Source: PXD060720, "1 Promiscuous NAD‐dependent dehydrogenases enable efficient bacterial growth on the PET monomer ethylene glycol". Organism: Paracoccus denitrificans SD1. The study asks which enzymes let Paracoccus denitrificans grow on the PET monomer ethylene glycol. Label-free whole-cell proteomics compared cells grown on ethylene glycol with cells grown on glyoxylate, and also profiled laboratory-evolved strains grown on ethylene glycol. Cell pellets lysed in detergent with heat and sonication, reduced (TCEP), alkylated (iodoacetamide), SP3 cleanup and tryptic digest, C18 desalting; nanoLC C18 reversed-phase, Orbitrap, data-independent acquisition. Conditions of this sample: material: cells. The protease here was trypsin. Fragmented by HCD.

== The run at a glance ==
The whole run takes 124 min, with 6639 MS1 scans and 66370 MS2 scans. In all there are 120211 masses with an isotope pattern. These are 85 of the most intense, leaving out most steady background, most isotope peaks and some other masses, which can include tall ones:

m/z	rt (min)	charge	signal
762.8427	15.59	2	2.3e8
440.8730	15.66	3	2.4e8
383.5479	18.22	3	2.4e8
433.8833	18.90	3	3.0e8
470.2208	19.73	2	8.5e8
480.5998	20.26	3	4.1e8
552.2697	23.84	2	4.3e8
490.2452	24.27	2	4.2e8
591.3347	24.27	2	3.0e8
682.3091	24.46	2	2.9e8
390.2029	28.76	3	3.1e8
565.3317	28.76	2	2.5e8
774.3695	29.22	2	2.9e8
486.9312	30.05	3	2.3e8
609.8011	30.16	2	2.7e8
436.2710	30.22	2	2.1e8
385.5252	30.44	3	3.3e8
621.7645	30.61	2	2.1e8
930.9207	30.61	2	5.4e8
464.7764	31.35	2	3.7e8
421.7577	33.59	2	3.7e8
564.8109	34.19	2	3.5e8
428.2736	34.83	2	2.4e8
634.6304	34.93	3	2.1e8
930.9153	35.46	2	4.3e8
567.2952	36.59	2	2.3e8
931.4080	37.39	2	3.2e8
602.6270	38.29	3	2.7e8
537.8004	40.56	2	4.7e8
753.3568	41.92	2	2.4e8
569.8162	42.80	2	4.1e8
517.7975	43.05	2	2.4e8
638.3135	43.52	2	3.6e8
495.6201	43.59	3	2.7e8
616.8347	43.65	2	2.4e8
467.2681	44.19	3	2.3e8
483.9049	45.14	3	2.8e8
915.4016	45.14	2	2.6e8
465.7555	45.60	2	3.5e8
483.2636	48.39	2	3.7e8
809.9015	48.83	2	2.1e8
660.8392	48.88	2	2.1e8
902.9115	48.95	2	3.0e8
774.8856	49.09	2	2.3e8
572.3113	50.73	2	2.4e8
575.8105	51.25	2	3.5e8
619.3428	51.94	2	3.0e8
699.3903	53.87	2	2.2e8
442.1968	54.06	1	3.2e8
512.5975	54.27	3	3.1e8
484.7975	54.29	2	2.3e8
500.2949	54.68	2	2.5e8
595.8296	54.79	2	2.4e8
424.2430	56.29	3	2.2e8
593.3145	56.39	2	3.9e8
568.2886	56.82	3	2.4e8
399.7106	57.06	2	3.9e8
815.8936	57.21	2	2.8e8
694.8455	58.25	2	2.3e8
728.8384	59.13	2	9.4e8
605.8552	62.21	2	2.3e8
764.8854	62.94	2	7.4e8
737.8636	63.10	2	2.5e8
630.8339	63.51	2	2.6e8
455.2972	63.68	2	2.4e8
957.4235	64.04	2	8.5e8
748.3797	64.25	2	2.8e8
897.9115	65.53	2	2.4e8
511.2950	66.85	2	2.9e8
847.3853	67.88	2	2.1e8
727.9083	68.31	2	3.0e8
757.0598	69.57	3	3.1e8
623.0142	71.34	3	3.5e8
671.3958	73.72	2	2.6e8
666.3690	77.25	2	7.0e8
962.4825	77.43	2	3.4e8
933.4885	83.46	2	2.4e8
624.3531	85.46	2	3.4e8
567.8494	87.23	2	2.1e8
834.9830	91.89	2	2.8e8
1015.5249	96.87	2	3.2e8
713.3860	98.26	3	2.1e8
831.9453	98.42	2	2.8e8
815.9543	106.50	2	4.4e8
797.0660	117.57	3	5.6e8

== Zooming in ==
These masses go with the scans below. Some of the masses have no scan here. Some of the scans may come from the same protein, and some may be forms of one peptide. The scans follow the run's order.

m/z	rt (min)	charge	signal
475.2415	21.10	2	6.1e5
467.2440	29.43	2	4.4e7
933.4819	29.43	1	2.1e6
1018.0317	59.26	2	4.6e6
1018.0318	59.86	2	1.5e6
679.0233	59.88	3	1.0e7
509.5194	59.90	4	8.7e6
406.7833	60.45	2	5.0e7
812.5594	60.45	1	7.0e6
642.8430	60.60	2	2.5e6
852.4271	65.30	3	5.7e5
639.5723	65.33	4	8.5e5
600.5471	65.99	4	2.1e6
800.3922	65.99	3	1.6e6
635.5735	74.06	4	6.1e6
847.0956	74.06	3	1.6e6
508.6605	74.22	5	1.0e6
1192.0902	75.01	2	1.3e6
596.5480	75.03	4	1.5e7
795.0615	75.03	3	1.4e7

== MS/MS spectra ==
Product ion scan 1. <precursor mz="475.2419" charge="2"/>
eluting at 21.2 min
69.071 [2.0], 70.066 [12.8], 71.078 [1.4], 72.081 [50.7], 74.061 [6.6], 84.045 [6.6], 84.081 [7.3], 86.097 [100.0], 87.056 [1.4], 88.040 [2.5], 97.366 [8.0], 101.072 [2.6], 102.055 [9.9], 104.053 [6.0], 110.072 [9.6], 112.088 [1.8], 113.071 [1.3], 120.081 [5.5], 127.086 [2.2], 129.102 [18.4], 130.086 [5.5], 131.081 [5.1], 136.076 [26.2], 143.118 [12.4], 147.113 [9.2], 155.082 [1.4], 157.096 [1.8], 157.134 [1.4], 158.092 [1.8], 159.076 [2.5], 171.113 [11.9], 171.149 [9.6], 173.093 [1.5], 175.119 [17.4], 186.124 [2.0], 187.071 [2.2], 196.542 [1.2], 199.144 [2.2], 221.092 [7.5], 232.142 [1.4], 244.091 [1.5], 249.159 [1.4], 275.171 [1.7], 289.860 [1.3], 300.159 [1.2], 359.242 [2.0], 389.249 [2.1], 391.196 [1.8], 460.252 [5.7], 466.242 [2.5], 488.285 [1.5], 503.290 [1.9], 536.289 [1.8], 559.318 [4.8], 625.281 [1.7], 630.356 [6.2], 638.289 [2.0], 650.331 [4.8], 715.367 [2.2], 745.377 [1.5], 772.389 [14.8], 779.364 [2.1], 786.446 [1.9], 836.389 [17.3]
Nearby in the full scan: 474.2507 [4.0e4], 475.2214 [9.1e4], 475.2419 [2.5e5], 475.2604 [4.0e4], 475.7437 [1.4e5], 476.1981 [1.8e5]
Fragment ions:
86.097,immonium L/I
175.119,y(1)
836.389,y(7)
772.389,y(7)-CH4SO
143.118,a(2)
171.113,b(2)
102.055,immonium E
74.061,immonium T
84.045,immonium E-H2O
104.053,immonium M
650.331,y(5)
466.242,precursor-H2O^2
779.364,y(6)
389.249,y(3)
158.092,y(1)-NH3
536.289,y(4)
112.088,immonium R-NH3
87.056,immonium N
300.159,b(3)
Peptide candidates: {"IGENM(+15.99)TLR": "firm"}

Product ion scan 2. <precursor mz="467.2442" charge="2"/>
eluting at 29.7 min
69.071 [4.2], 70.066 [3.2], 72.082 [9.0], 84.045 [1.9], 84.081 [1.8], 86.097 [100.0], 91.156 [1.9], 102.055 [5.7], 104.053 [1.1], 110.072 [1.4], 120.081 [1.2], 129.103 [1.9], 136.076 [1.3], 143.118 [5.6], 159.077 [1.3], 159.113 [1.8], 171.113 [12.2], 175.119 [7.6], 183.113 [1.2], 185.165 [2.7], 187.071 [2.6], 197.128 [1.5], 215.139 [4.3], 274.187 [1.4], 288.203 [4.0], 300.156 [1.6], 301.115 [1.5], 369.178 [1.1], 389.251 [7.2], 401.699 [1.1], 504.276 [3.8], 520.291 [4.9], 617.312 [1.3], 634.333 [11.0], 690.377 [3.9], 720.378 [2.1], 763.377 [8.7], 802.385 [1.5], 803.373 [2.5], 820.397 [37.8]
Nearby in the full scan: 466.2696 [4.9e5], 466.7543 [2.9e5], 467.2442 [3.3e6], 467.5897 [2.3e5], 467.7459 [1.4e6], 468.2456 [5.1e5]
Relative to scan 1, this peptide measures about 16.00 Da lighter. Shared peaks include scan 1's b(2), b(3), y(1) and y(3). Shifted by that mass: that scan's y(4) to 520.291, y(5) to 634.333, y(6) to 763.377, y(7) to 820.397.
Fragment ions:
86.097,immonium L/I
820.397,y(7)
171.113,b(2)
634.333,y(5)
763.377,y(6)
175.119,y(1)
389.251,y(3)
102.055,immonium E
143.118,a(2)
520.291,y(4)
215.139,int TL
288.203,y(2)
187.071,int GE
803.373,y(7)-NH3
84.045,immonium E-H2O
300.156,b(3)
301.115,int GEN
197.128,int TL-H2O
802.385,y(7)-H2O
617.312,y(5)-NH3
159.077,int GE-CO
104.053,immonium M
401.699,y(7)-H2O^2
Peptide candidates: {"IGENMTLR": "firm"}

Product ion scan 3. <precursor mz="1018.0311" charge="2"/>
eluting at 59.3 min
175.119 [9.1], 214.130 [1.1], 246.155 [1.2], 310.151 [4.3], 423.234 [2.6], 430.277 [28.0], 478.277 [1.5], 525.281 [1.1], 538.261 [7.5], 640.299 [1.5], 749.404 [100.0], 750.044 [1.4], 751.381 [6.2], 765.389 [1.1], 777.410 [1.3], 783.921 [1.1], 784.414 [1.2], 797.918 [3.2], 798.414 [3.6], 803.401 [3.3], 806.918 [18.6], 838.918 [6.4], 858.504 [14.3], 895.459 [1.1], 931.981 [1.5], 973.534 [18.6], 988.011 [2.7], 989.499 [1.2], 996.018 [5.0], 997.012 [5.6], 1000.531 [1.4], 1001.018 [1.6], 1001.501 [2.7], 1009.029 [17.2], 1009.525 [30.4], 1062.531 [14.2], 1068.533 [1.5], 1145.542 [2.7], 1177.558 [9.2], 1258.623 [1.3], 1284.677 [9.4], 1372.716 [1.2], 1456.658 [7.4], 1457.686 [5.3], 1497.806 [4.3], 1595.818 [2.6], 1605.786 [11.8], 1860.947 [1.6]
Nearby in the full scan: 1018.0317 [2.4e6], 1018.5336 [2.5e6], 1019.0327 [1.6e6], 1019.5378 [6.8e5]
Fragment ions:
749.404,y(14)^2
1009.525,precursor-NH3^2
430.277,y(4)
806.918,y(15)^2
973.534,y(9)
1009.029,precursor-H2O^2
858.504,y(8)
1062.531,b(10)
1605.786,b(15)
1284.677,y(12)
1177.558,b(11)
175.119,y(1)
538.261,b(5)
838.918,b(16)^2
751.381,b(7)
310.151,b(3)
1497.806,y(14)
798.414,y(15)-H2O^2 M+1
803.401,b(15)^2
797.918,y(15)-H2O^2
423.234,b(4)
1860.947,b(18)
931.981,y(17)^2
1258.623,b(12)-H2O
246.155,y(2)
895.459,b(17)^2
214.130,int GR
Peptide candidates: {"ATHLN(+0.98)GRPVDDVLTDAIAR": "firm"}

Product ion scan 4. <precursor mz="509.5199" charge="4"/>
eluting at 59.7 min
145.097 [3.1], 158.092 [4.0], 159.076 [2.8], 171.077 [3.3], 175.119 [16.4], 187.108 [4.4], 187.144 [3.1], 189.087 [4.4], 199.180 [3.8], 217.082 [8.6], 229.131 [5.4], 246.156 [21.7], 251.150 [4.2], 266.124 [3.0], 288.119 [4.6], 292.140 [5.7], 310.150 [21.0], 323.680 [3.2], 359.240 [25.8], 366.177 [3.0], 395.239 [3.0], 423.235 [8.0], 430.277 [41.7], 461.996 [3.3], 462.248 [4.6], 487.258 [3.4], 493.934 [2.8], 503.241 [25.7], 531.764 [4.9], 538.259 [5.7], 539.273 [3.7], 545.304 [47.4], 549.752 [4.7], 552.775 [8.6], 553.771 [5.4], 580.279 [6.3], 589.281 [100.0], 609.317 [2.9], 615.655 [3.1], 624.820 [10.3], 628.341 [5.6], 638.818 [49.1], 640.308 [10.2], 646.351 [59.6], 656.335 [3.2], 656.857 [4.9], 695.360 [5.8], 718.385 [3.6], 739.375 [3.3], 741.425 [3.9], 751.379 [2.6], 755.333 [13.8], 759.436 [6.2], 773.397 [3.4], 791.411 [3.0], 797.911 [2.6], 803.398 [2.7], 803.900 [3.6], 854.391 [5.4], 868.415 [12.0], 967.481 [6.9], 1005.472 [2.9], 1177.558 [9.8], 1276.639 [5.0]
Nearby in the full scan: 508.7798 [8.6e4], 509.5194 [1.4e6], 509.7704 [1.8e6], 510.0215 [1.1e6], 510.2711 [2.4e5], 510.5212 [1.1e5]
The same neutral mass as scan 3, in a different charge state and at about the same time. Recurring here: scan 3's b(4), b(5), b(7), b(11), b(15)^2, y(1), y(2) and y(4).
Fragment ions:
589.281,b(11)^2
646.351,y(6)
638.818,b(12)^2
545.304,y(5)
430.277,y(4)
359.240,y(3)
246.156,y(2)
310.150,b(3)
175.119,y(1)
1177.558,b(11)
217.082,int TD
423.235,b(4)
580.279,b(11)-H2O^2
759.436,y(7)
695.360,b(13)^2
538.259,b(5)
292.140,b(3)-H2O
628.341,y(6)-H2O
229.131,y(2)-NH3
531.764,b(10)^2
288.119,int TDA
189.087,int TD-CO
251.150,int HL
158.092,y(1)-NH3
741.425,y(7)-H2O
803.900,b(15)^2 M+1
323.680,y(6)^2
145.097,a(2)
395.239,a(4)
366.177,int HLN(+0.98)
803.398,b(15)^2
797.911,y(15)-H2O^2
751.379,b(7)
Peptide candidates: {"ATHLN(+0.98)GRPVDDVLTDAIAR": "firm"}

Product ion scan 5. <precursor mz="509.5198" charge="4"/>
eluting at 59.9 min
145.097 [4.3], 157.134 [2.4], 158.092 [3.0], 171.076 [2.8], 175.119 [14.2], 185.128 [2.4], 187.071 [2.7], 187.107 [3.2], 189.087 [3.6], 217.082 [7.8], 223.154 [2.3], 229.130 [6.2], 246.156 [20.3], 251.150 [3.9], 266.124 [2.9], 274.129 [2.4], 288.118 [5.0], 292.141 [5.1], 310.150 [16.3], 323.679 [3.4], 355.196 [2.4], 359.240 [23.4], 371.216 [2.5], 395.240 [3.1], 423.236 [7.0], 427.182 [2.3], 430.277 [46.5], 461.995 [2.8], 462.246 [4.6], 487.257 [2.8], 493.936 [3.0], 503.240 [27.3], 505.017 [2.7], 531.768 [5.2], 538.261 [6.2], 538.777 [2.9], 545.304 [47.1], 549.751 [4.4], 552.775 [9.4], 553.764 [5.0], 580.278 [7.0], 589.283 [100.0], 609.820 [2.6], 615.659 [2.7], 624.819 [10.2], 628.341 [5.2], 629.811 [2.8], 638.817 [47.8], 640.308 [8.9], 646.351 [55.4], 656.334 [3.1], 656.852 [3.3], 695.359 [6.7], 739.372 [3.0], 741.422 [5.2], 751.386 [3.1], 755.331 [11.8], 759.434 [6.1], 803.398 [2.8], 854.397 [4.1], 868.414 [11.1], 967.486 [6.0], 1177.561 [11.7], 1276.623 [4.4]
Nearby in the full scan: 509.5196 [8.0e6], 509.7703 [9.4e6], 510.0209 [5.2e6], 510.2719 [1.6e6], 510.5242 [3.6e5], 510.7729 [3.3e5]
Same precursor as scan 4 and at about the same time. Shared peaks include that scan's y(1), y(2), y(3), y(4), y(5), y(6), y(6)^2 and y(7).
Fragment ions:
589.283,b(11)^2
646.351,y(6)
638.817,b(12)^2
545.304,y(5)
430.277,y(4)
359.240,y(3)
246.156,y(2)
310.150,b(3)
175.119,y(1)
1177.561,b(11)
217.082,int TD
580.278,b(11)-H2O^2
423.236,b(4)
695.359,b(13)^2
538.261,b(5)
229.130,y(2)-NH3
759.434,y(7)
531.768,b(10)^2
741.422,y(7)-H2O
628.341,y(6)-H2O
292.141,b(3)-H2O
288.118,int TDA
1276.623,b(12)
145.097,a(2)
251.150,int HL
189.087,int TD-CO
323.679,y(6)^2
395.240,a(4)
751.386,b(7)
158.092,y(1)-NH3
629.811,b(12)-H2O^2
803.398,b(15)^2
505.017,precursor-H2O^4
187.071,int DA
371.216,y(7)-H2O^2
157.134,int AI-CO
185.128,int AI
223.154,int HL-CO
427.182,int PVDD
Peptide candidates: {"ATHLN(+0.98)GRPVDDVLTDAIAR": "firm"}

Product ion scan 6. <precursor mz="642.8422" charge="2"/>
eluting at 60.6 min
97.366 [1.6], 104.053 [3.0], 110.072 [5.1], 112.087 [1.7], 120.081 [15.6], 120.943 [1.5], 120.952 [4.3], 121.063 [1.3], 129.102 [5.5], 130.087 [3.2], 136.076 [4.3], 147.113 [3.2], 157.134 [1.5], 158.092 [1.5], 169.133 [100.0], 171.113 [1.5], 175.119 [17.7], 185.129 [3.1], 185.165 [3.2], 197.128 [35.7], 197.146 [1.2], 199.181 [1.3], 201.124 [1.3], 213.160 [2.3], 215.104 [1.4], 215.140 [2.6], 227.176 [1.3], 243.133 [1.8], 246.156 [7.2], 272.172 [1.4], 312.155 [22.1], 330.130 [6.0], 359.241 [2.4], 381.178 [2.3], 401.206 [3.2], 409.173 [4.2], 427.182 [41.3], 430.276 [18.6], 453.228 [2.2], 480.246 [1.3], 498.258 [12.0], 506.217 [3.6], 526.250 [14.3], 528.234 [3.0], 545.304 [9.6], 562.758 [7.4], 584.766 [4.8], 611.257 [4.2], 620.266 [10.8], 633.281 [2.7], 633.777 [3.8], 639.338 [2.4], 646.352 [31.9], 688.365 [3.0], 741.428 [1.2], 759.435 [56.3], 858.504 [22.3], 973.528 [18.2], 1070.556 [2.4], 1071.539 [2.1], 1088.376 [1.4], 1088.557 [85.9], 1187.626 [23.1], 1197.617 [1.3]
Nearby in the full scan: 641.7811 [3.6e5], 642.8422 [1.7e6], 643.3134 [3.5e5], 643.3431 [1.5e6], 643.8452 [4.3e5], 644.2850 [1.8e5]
Relative to scan 3, this peptide measures about 750.38 Da lighter. Shared peaks include scan 3's y(1), y(2), y(4), y(8) and y(9). Moved by the same mass: that scan's b(10) to 312.155 (b(3) here), b(11) to 427.182 (b(4) here).
Fragment ions:
169.133,a(2)
1088.557,y(10)
759.435,y(7)
427.182,b(4)
197.128,b(2)
646.352,y(6)
1187.626,y(11)
858.504,y(8)
312.155,b(3)
430.276,y(4)
973.528,y(9)
175.119,y(1)
526.250,b(5)
498.258,a(5)
545.304,y(5)
246.156,y(2)
330.130,int VDD
409.173,b(4)-H2O
185.165,int VL-CO
401.206,int LTDA
185.129,int AI
215.140,int LT
359.241,y(3)
1070.556,y(10)-H2O
639.338,b(6)
213.160,int VL
1071.539,y(10)-NH3
112.087,immonium R-NH3
157.134,int AI-CO
158.092,y(1)-NH3
215.104,int VD
741.428,y(7)-H2O
Peptide candidates: {"PVDDVLTDAIAR": "firm"}

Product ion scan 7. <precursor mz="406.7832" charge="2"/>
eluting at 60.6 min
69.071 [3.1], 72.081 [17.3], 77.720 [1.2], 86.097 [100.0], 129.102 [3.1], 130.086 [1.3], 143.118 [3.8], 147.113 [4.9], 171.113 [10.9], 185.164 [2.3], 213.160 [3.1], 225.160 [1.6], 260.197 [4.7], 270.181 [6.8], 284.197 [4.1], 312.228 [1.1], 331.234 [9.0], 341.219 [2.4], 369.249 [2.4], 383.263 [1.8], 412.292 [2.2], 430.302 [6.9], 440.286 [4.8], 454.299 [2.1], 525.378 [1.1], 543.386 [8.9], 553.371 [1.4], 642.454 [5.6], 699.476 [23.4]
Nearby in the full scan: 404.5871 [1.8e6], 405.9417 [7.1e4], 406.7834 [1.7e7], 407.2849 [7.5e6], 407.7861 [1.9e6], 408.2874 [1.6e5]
Fragment ions:
86.097,immonium L/I
699.476,y(7)
72.081,immonium V
171.113,b(2)
331.234,y(3)
543.386,y(5)
430.302,y(4)
270.181,b(3)
642.454,y(6)
147.113,y(1)
260.197,y(2)
284.197,int LVA
143.118,a(2)
213.160,int VL
129.102,y(1)-H2O
369.249,int GVLV
185.164,int VL-CO
412.292,y(4)-H2O
383.263,b(4)
553.371,b(6)
130.086,y(1)-NH3
312.228,int VLV
525.378,a(6)
Peptide candidates: {"IGVLVALK": "firm"}

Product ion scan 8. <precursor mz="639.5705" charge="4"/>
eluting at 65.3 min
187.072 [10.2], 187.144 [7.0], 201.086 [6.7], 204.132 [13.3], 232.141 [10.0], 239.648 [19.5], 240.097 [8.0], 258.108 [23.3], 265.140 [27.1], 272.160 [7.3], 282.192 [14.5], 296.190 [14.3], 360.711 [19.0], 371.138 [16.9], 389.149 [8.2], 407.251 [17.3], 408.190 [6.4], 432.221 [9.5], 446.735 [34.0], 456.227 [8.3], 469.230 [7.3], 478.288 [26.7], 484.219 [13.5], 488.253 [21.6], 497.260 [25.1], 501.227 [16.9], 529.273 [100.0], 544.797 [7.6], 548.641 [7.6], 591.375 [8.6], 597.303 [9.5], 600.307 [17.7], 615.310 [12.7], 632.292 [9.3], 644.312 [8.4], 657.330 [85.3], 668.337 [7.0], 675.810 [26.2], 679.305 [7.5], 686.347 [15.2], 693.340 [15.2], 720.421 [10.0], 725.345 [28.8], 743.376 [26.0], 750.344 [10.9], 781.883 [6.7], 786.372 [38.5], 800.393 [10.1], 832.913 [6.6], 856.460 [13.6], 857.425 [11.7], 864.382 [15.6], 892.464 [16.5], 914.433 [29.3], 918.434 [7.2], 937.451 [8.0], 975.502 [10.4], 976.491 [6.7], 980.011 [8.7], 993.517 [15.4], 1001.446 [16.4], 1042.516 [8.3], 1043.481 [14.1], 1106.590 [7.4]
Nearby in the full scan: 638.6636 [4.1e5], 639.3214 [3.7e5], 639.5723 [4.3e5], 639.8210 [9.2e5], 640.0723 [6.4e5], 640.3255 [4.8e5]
Fragment ions:
446.735,b(8)^2
725.345,y(14)^2
478.288,b(4)
675.810,y(13)^2
497.260,b(9)^2
258.108,int AEG
488.253,b(9)-H2O^2
239.648,b(4)^2
360.711,b(6)^2
407.251,b(3)
501.227,y(10)^2
892.464,b(8)
1001.446,y(10)
864.382,y(9)
993.517,b(9)
693.340,y(20)^3
686.347,y(8)-CH4SO
296.190,b(5)^2
204.132,y(2)
615.310,y(7)-CH4SO
750.344,y(8)
975.502,b(9)-H2O
187.072,int EG
800.393,y(23)^3
720.421,b(6)
632.292,y(12)^2
591.375,b(5)
937.451,y(10)-CH4SO
240.097,int AEG-H2O
544.797,b(10)-H2O^2
679.305,y(7)
1106.590,b(10)
469.230,y(10)-CH4SO^2
918.434,y(18)^2
201.086,int AE
976.491,b(9)-NH3
781.883,y(15)^2
408.190,y(4)
Peptide candidates: {"RLHALEGDTIVSYVHNAAAEGM(+15.99)GK": "firm"}

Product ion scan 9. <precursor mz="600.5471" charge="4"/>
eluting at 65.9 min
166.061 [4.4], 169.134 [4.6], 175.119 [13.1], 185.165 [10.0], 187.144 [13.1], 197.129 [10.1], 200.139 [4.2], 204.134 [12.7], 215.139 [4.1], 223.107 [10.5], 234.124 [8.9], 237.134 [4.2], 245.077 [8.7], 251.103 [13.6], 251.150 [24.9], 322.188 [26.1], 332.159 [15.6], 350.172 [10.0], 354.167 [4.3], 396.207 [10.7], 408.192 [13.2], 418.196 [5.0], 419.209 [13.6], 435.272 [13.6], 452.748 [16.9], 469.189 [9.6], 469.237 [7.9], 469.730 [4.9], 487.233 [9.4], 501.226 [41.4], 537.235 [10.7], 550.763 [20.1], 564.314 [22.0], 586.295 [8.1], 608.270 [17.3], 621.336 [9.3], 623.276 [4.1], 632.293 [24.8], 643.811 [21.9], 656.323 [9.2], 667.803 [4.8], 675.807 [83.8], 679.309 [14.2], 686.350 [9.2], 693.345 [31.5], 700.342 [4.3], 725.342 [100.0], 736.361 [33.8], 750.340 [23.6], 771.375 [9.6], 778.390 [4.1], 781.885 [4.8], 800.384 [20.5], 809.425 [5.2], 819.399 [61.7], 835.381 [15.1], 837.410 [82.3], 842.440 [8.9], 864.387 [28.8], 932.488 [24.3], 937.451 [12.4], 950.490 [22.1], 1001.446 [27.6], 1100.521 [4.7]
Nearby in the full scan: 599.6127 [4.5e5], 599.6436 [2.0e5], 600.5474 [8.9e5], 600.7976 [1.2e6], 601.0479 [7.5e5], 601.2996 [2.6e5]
Relative to scan 8, this peptide measures about 156.09 Da lighter. Recurring here: scan 8's y(8), y(9), y(10), y(10)^2, y(12)^2, y(13)^2, y(14)^2 and y(15)^2. Moved by the same mass: scan 8's b(3) to 251.150 (b(2) here), b(4) to 322.188 (b(3) here), b(5) to 435.272 (b(4) here), b(6) to 564.314 (b(5) here), b(8) to 736.361 (b(7) here).
Fragment ions:
725.342,y(14)^2
675.807,y(13)^2
837.410,b(8)
819.399,b(8)-H2O
501.226,y(10)^2
736.361,b(7)
693.345,y(14)-CH4SO^2
864.387,y(9)
1001.446,y(10)
322.188,b(3)
251.150,b(2)
632.293,y(12)^2
932.488,b(9)-H2O
750.340,y(8)
950.490,b(9)
564.314,b(5)
643.811,y(13)-CH4SO^2
550.763,y(11)^2
608.270,y(6)
332.159,int VSY-H2O
679.309,y(7)
251.103,int SY
435.272,b(4)
419.209,b(8)^2
408.192,y(4)
187.144,int TI-CO
204.134,y(2)
937.451,y(10)-CH4SO
537.235,y(5)
223.107,int SY-CO
197.129,int TI-H2O
350.172,int VSY
487.233,int SYVH
621.336,b(6)
686.350,y(8)-CH4SO
781.885,y(15)^2
1100.521,y(11)
237.134,int VH
215.139,int TI
Peptide candidates: {"LHALEGDTIVSYVHNAAAEGM(+15.99)GK": "firm"}

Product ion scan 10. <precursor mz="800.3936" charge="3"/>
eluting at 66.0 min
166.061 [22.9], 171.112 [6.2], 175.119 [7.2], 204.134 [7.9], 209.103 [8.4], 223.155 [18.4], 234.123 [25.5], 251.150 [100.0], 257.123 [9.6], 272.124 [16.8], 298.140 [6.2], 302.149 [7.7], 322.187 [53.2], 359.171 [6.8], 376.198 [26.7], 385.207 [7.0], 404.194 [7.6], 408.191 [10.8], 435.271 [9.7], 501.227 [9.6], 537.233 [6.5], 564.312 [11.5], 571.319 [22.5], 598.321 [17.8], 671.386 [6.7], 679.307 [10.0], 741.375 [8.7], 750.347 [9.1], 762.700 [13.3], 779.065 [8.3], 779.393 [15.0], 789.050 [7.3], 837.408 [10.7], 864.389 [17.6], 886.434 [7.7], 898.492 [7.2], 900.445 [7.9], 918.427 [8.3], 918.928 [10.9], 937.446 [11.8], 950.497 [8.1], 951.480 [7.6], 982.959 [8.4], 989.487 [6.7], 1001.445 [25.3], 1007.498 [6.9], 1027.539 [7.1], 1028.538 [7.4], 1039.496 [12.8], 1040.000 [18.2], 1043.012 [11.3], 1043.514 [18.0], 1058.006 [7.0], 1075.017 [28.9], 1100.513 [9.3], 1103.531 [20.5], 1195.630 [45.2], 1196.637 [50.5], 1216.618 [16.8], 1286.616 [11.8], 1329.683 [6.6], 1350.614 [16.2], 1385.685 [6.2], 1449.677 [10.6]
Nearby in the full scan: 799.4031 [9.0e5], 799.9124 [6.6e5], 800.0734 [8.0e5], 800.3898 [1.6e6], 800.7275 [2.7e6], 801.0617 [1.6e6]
Same neutral mass as scan 9, at another charge and at about the same time. The peaks in common include that scan's y(4), y(5), y(7), y(8), y(9), y(10), y(10)^2 and y(11).
Fragment ions:
251.150,b(2)
322.187,b(3)
1075.017,y(21)^2
1001.445,y(10)
223.155,a(2)
1040.000,y(20)^2 M+1
1043.514,y(21)-CH4SO^2 M+1
864.389,y(9)
272.124,int AAE
1350.614,y(13)
779.393,precursor-CH4SO^3 M+1
762.700,y(22)^3
1039.496,y(20)^2
937.446,y(10)-CH4SO
1286.616,y(13)-CH4SO
564.312,b(5)
1043.012,y(21)-CH4SO^2
918.928,y(18)^2 M+1
408.191,y(4)
837.408,b(8)
1449.677,y(14)
679.307,y(7)
435.271,b(4)
501.227,y(10)^2
1100.513,y(11)
750.347,y(8)
982.959,y(19)^2
209.103,int HA
779.065,precursor-CH4SO^3
918.427,y(18)^2
950.497,b(9)
204.134,y(2)
886.434,y(18)-CH4SO^2
1007.498,y(20)-CH4SO^2
537.233,y(5)
1385.685,y(14)-CH4SO
Peptide candidates: {"LHALEGDTIVSYVHNAAAEGM(+15.99)GK": "firm"}
Likely also present: AGAGFPAEEVVPAIDR, charge 2, m/z 799.91; its peaks: y(1) 175.119, b(4) 257.123, b(5) 404.194, y(5) 571.319, y(9) 1027.539, y(11) 1195.630

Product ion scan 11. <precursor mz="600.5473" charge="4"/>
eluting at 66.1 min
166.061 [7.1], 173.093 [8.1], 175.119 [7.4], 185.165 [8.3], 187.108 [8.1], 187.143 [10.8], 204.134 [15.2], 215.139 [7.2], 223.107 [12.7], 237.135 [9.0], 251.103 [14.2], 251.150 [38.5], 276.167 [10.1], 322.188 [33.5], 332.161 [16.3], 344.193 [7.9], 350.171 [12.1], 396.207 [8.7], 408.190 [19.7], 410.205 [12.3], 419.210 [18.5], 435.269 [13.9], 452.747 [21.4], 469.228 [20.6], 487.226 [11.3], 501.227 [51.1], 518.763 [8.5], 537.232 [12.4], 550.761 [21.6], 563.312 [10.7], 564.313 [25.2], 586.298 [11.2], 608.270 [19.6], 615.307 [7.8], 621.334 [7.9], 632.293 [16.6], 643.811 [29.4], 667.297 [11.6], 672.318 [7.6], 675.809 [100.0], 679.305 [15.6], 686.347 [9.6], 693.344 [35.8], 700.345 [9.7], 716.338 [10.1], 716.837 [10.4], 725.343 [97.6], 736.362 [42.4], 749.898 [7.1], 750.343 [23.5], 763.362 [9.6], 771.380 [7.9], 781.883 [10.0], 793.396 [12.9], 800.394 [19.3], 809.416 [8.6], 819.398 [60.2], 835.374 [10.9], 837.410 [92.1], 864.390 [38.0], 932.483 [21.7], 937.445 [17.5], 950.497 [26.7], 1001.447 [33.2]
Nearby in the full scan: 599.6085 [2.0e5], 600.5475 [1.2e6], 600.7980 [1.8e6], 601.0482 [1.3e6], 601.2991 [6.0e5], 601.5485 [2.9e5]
Same precursor as scan 9 and at about the same time. Shared peaks include that scan's y(9), y(10), y(10)^2, y(11)^2, y(12)^2, y(13)^2, y(14)^2 and y(15)^2.
Fragment ions:
675.809,y(13)^2
725.343,y(14)^2
837.410,b(8)
819.398,b(8)-H2O
501.227,y(10)^2
736.362,b(7)
251.150,b(2)
864.390,y(9)
693.344,y(14)-CH4SO^2
322.188,b(3)
1001.447,y(10)
643.811,y(13)-CH4SO^2
950.497,b(9)
564.313,b(5)
750.343,y(8)
932.483,b(9)-H2O
550.761,y(11)^2
469.228,y(10)-CH4SO^2
408.190,y(4)
608.270,y(6)
800.394,precursor^3
419.210,b(8)^2
937.445,y(10)-CH4SO
632.293,y(12)^2
332.161,int VSY-H2O
679.305,y(7)
204.134,y(2)
251.103,int SY
435.269,b(4)
223.107,int SY-CO
537.232,y(5)
410.205,b(8)-H2O^2
350.171,int VSY
667.297,y(13)-NH3^2
187.143,int TI-CO
716.837,y(14)-NH3^2
716.338,y(14)-H2O^2
781.883,y(15)^2
686.347,y(8)-CH4SO
237.135,int VH
809.416,a(8)
518.763,y(11)-CH4SO^2
187.108,y(2)-NH3
344.193,y(4)-CH4SO
621.334,b(6)
615.307,y(7)-CH4SO
215.139,int TI
Peptide candidates: {"LHALEGDTIVSYVHNAAAEGM(+15.99)GK": "firm"}

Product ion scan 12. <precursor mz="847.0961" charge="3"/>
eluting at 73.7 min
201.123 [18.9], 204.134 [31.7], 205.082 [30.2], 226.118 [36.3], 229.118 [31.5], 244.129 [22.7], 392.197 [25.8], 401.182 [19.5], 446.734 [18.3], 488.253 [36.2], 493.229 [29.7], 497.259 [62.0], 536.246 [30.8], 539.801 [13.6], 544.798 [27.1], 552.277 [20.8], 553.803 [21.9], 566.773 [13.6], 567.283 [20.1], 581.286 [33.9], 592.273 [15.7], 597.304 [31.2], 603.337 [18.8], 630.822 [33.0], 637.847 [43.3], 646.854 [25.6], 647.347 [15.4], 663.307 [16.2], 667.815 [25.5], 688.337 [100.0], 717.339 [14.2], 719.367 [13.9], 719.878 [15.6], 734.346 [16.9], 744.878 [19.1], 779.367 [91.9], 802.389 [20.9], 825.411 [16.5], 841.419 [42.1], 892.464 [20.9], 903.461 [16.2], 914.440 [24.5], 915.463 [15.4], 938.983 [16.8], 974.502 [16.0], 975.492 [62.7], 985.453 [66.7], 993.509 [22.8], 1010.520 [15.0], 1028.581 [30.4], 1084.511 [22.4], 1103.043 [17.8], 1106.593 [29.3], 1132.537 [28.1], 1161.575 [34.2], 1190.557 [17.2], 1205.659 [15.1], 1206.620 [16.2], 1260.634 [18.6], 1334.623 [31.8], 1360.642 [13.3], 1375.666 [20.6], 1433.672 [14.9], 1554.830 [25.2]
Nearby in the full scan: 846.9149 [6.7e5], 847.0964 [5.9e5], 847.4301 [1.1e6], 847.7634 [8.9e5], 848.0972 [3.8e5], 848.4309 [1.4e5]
Against scan 8, this peptide measures about 15.99 Da lighter. Shared peaks include scan 8's b(8), b(8)^2, b(9), b(9)^2, b(10) and y(2). Moved by the same mass, divided by the ion's charge: scan 8's y(4) to 392.197, y(7) to 663.307, y(8) to 734.346, y(10) to 985.453, y(10)^2 to 493.229.
Fragment ions:
985.453,y(10)
975.492,b(9)-H2O
497.259,b(9)^2
637.847,b(12)-H2O^2
841.419,precursor-NH3^3
488.253,b(9)-H2O^2
1334.623,y(13)
204.134,y(2)
493.229,y(10)^2
1106.593,b(10)
544.798,b(10)-H2O^2
392.197,y(4)
646.854,b(12)^2
667.815,y(13)^2
1554.830,b(14)
993.509,b(9)
1084.511,y(11)
553.803,b(10)^2
892.464,b(8)
603.337,b(11)^2
446.734,b(8)^2
1103.043,b(21)^2
734.346,y(8)
938.983,b(17)^2
903.461,b(16)^2
663.307,y(7)
974.502,b(18)^2
592.273,y(6)
719.878,b(13)-NH3^2
1205.659,b(11)
1433.672,y(14)
717.339,y(14)^2
719.367,b(13)-H2O^2
Peptide candidates: {"RLHALEGDTIVSYVHNAAAEGMGK": "firm"}

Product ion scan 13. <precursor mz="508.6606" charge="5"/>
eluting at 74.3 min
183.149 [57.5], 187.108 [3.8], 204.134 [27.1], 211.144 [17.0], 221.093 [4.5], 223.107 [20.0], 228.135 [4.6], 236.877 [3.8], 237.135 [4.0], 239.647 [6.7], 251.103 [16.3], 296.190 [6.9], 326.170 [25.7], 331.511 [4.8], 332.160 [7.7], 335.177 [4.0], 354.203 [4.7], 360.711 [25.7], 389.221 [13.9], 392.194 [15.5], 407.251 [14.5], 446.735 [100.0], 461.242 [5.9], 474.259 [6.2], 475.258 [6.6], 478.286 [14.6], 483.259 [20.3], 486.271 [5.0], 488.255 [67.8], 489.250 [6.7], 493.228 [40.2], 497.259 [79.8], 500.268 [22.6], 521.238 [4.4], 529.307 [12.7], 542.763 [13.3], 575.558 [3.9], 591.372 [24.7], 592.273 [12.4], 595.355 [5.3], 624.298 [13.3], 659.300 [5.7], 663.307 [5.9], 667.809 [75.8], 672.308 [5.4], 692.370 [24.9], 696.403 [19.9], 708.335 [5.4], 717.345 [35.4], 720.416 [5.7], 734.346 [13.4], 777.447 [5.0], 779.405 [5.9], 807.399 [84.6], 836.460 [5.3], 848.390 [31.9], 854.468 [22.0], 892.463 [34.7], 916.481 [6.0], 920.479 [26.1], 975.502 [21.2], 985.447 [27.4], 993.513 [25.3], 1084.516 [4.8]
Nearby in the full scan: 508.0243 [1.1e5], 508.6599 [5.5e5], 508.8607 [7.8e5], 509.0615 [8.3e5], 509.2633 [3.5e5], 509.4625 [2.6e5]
Same neutral mass as scan 12, in a different charge state. Recurring here: scan 12's y(6), y(7), y(8), y(10), y(10)^2, y(11), y(13)^2 and y(14)^2.
Fragment ions:
446.735,b(8)^2
497.259,b(9)^2
667.809,y(13)^2
488.255,b(9)-H2O^2
493.228,y(10)^2
717.345,y(14)^2
892.463,b(8)
848.390,y(9)
985.447,y(10)
204.134,y(2)
360.711,b(6)^2
993.513,b(9)
591.372,b(5)
975.502,b(9)-H2O
223.107,int SY-CO
251.103,int SY
392.194,y(4)
478.286,b(4)
407.251,b(3)
389.221,b(7)^2
734.346,y(8)
624.298,y(12)^2
542.763,y(11)^2
592.273,y(6)
332.160,y(7)^2
296.190,b(5)^2
239.647,b(4)^2
663.307,y(7)
659.300,y(13)-NH3^2
720.416,b(6)
708.335,y(14)-H2O^2
1084.516,y(11)
521.238,y(5)
335.177,y(3)
237.135,int VH
187.108,y(2)-NH3
Peptide candidates: {"RLHALEGDTIVSYVHNAAAEGMGK": "firm"}

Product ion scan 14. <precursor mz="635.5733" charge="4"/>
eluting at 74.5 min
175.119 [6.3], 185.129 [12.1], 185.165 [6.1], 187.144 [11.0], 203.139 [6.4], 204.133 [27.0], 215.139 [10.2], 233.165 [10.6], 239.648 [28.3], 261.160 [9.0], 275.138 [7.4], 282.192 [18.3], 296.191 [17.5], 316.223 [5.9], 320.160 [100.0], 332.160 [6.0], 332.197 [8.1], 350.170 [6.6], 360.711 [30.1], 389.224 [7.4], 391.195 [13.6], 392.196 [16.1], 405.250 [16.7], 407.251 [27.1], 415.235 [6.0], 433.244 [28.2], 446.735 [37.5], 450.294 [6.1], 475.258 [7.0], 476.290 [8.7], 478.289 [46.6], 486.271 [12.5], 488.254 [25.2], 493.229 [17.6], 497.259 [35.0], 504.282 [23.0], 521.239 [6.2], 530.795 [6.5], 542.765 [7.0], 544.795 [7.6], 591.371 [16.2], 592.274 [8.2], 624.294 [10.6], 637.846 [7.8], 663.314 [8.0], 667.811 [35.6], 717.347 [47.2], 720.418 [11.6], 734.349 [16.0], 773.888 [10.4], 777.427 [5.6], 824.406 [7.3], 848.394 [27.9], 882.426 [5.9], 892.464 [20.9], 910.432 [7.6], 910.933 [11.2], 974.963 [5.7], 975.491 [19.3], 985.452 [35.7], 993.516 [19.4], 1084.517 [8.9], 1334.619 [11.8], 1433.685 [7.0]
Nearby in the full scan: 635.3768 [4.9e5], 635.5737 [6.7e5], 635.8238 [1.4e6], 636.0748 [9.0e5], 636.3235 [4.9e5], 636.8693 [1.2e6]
Same neutral mass as scan 12, in a different charge state. The peaks in common include scan 12's y(8), y(10), y(10)^2, y(11), y(13), y(13)^2, y(14) and y(14)^2.
Fragment ions:
717.347,y(14)^2
478.289,b(4)
446.735,b(8)^2
985.452,y(10)
667.811,y(13)^2
497.259,b(9)^2
360.711,b(6)^2
239.648,b(4)^2
848.394,y(9)
407.251,b(3)
204.133,y(2)
488.254,b(9)-H2O^2
892.464,b(8)
993.516,b(9)
975.491,b(9)-H2O
493.229,y(10)^2
296.191,b(5)^2
591.371,b(5)
392.196,y(4)
734.349,y(8)
185.129,int AL
1334.619,y(13)
720.418,b(6)
910.933,y(18)^2 M+1
187.144,int TI-CO
624.294,y(12)^2
773.888,y(15)^2
215.139,int TI
1084.517,y(11)
592.274,y(6)
663.314,y(7)
637.846,b(12)-H2O^2
544.795,b(10)-H2O^2
910.432,y(18)^2
389.224,b(7)^2
824.406,y(16)^2
542.765,y(11)^2
1433.685,y(14)
350.170,int VSY
521.239,y(5)
450.294,a(4)
332.160,y(7)^2
974.963,y(19)^2
Peptide candidates: {"RLHALEGDTIVSYVHNAAAEGMGK": "firm"}

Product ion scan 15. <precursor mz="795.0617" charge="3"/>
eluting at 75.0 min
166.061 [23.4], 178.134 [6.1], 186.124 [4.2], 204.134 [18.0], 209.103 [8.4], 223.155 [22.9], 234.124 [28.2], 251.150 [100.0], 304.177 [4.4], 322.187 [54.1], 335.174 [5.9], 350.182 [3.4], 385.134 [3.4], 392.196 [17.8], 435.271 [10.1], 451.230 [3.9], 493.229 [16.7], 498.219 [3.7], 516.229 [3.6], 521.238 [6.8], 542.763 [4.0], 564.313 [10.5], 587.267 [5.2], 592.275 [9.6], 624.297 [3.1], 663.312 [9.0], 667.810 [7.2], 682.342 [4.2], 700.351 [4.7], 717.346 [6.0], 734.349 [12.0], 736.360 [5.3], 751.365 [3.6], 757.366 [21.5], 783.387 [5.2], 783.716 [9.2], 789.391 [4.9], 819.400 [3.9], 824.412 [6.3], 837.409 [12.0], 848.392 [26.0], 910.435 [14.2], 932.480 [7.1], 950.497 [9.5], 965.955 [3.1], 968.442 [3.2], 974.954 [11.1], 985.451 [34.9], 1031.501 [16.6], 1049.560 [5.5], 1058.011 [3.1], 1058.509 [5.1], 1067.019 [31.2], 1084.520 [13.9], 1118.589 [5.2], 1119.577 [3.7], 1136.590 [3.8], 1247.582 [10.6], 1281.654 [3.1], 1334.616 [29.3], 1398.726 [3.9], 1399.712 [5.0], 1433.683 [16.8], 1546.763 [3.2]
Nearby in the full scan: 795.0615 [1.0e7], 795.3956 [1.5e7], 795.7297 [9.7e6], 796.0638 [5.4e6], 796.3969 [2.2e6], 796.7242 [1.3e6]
Relative to scan 10, the neutral mass is about 16.00 Da lighter. The peaks in common include that scan's b(2), b(3), b(4), b(5), b(8), b(9) and y(2). Shifted by that mass: that scan's y(4) to 392.196, y(5) to 521.238, y(7) to 663.312, y(8) to 734.349, y(9) to 848.392.
Fragment ions:
251.150,b(2)
322.187,b(3)
985.451,y(10)
1067.019,y(21)^2
1334.616,y(13)
848.392,y(9)
223.155,a(2)
757.366,y(22)^3
204.134,y(2)
392.196,y(4)
1433.683,y(14)
493.229,y(10)^2
1031.501,y(20)^2
910.435,y(18)^2
1084.520,y(11)
837.409,b(8)
734.349,y(8)
974.954,y(19)^2
1247.582,y(12)
564.313,b(5)
435.271,b(4)
592.275,y(6)
950.497,b(9)
663.312,y(7)
209.103,int HA
667.810,y(13)^2
932.480,b(9)-H2O
521.238,y(5)
824.412,y(16)^2
717.346,y(14)^2
335.174,y(3)
1049.560,b(10)
736.360,b(7)
1118.589,b(11)-H2O
1058.509,y(21)-NH3^2
789.391,precursor-NH3^3
304.177,b(3)-H2O
186.124,y(2)-H2O
542.763,y(11)^2
819.400,b(8)-H2O
451.230,int HALE
1398.726,b(13)
1136.590,b(11)
1546.763,y(15)
965.955,y(19)-H2O^2
624.297,y(12)^2
1058.011,y(21)-H2O^2
1281.654,b(12)-H2O
Peptide candidates: {"LHALEGDTIVSYVHNAAAEGMGK": "firm"}

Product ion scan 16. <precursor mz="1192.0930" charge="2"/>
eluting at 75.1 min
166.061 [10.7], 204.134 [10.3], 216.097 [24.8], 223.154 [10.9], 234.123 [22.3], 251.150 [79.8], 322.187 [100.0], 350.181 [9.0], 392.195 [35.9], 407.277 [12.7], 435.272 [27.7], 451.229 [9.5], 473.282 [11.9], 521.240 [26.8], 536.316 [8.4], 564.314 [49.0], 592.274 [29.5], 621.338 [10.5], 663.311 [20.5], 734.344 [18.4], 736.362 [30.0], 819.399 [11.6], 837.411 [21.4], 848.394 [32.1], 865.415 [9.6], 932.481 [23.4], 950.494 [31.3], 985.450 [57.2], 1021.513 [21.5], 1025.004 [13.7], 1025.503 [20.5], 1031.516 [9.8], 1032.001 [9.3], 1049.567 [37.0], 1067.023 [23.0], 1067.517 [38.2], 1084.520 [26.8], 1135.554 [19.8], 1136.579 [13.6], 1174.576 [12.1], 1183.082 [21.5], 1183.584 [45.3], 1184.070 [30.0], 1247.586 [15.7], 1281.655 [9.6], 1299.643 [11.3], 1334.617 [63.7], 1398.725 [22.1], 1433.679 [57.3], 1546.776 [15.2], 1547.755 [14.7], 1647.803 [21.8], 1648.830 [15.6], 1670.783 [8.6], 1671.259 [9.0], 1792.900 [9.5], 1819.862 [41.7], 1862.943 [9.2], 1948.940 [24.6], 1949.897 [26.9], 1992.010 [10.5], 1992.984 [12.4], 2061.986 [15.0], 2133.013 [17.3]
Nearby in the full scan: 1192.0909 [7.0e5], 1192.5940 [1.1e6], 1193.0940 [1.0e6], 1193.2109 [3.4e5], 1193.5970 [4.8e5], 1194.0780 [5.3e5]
Same neutral mass as scan 15, at another charge and at about the same time. The peaks in common include scan 15's y(9), y(10), y(11), y(12), y(13), y(14), y(15) and y(21)^2.
Fragment ions:
322.187,b(3)
251.150,b(2)
1334.617,y(13)
1433.679,y(14)
985.450,y(10)
564.314,b(5)
1183.584,precursor-NH3^2
1819.862,y(18)
1067.517,y(21)^2 M+1
1049.567,b(10)
392.195,y(4)
848.394,y(9)
950.494,b(9)
736.362,b(7)
592.274,y(6)
435.272,b(4)
1084.520,y(11)
521.240,y(5)
932.481,b(9)-H2O
1067.023,y(21)^2
1398.725,b(13)
1647.803,y(16)
1183.082,precursor-H2O^2
837.411,b(8)
663.311,y(7)
1025.503,b(20)^2 M+1
1135.554,y(22)^2
734.344,y(8)
2133.013,y(21)
1247.586,y(12)
1546.776,y(15)
2061.986,y(20)
1025.004,b(20)^2
1136.579,b(11)
407.277,a(4)
819.399,b(8)-H2O
1299.643,b(12)
223.154,a(2)
1992.010,b(19)
621.338,b(6)
204.134,y(2)
1281.655,b(12)-H2O
451.229,int HALE
1862.943,b(18)
536.316,a(5)
Peptide candidates: {"LHALEGDTIVSYVHNAAAEGMGK": "firm"}

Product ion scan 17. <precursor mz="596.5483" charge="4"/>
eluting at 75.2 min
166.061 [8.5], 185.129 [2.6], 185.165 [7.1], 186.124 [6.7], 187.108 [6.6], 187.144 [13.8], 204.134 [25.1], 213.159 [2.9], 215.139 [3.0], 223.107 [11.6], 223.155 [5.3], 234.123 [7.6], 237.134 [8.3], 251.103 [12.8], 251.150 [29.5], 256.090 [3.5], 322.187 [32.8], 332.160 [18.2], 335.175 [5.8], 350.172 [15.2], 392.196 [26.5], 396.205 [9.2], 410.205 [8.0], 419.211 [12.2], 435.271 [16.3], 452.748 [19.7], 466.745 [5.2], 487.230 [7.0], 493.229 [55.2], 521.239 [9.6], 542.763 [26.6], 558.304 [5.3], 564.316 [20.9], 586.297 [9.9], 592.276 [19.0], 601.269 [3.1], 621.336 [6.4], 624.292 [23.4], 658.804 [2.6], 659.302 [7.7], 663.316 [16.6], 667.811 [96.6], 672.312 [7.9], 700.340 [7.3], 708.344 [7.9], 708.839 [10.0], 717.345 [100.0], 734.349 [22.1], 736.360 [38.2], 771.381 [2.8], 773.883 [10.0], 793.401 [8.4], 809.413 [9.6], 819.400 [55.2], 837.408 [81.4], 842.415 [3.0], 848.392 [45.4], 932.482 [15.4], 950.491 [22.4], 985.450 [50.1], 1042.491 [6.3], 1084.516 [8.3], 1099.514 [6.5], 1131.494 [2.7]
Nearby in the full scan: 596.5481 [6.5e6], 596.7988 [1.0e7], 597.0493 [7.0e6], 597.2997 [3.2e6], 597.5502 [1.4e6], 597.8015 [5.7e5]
Same neutral mass as scan 15, at another charge and at about the same time. Recurring here: scan 15's y(9), y(10), y(10)^2, y(11), y(11)^2, y(12)^2, y(13)^2 and y(14)^2.
Fragment ions:
717.345,y(14)^2
667.811,y(13)^2
837.408,b(8)
493.229,y(10)^2
819.400,b(8)-H2O
985.450,y(10)
848.392,y(9)
736.360,b(7)
322.187,b(3)
251.150,b(2)
542.763,y(11)^2
392.196,y(4)
204.134,y(2)
624.292,y(12)^2
950.491,b(9)
734.349,y(8)
564.316,b(5)
592.276,y(6)
332.160,y(7)^2
663.316,y(7)
435.271,b(4)
932.482,b(9)-H2O
350.172,int VSY
187.144,int TI-CO
251.103,int SY
419.211,b(8)^2
223.107,int SY-CO
773.883,y(15)^2
708.839,y(14)-H2O^2 M+1
521.239,y(5)
809.413,a(8)
237.134,int VH
1084.516,y(11)
410.205,b(8)-H2O^2
708.344,y(14)-H2O^2
659.302,y(13)-NH3^2
185.165,int IV-CO
487.230,int SYVH
186.124,y(2)-H2O
187.108,y(2)-NH3
621.336,b(6)
335.175,y(3)
223.155,a(2)
466.745,b(9)-H2O^2
215.139,int TI
213.159,int IV
658.804,y(13)-H2O^2
185.129,int AL
Peptide candidates: {"LHALEGDTIVSYVHNAAAEGMGK": "firm"}

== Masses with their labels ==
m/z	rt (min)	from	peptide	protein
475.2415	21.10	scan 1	IGENM(+15.99)TLR	tsf
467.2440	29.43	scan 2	IGENMTLR	tsf
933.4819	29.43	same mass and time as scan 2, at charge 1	IGENMTLR	tsf
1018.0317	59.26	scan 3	ATHLN(+0.98)GRPVDDVLTDAIAR	tsf
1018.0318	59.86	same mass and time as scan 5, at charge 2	ATHLN(+0.98)GRPVDDVLTDAIAR	tsf
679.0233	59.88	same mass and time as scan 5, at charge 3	ATHLN(+0.98)GRPVDDVLTDAIAR	tsf
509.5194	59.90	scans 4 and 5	ATHLN(+0.98)GRPVDDVLTDAIAR	tsf
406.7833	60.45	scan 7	IGVLVALK	tsf
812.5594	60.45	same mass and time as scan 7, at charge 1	IGVLVALK	tsf
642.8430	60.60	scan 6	PVDDVLTDAIAR	tsf
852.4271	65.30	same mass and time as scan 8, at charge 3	RLHALEGDTIVSYVHNAAAEGM(+15.99)GK	tsf
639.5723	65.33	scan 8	RLHALEGDTIVSYVHNAAAEGM(+15.99)GK	tsf
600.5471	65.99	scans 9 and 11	LHALEGDTIVSYVHNAAAEGM(+15.99)GK	tsf
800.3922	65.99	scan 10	LHALEGDTIVSYVHNAAAEGM(+15.99)GK	tsf
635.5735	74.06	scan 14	RLHALEGDTIVSYVHNAAAEGMGK	tsf
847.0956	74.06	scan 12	RLHALEGDTIVSYVHNAAAEGMGK	tsf
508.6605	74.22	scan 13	RLHALEGDTIVSYVHNAAAEGMGK	tsf
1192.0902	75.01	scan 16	LHALEGDTIVSYVHNAAAEGMGK	tsf
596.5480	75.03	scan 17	LHALEGDTIVSYVHNAAAEGMGK	tsf
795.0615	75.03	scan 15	LHALEGDTIVSYVHNAAAEGMGK	tsf

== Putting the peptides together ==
- Scans 1, 2, 3, 4, 5, 6, 7, 8, 9, 10, 11, 12, 13, 14, 15, 16 and 17: 6 peptides of Elongation factor Ts (tsf, A1B8E8). These scans cover residues 111-169 of its 296 residues.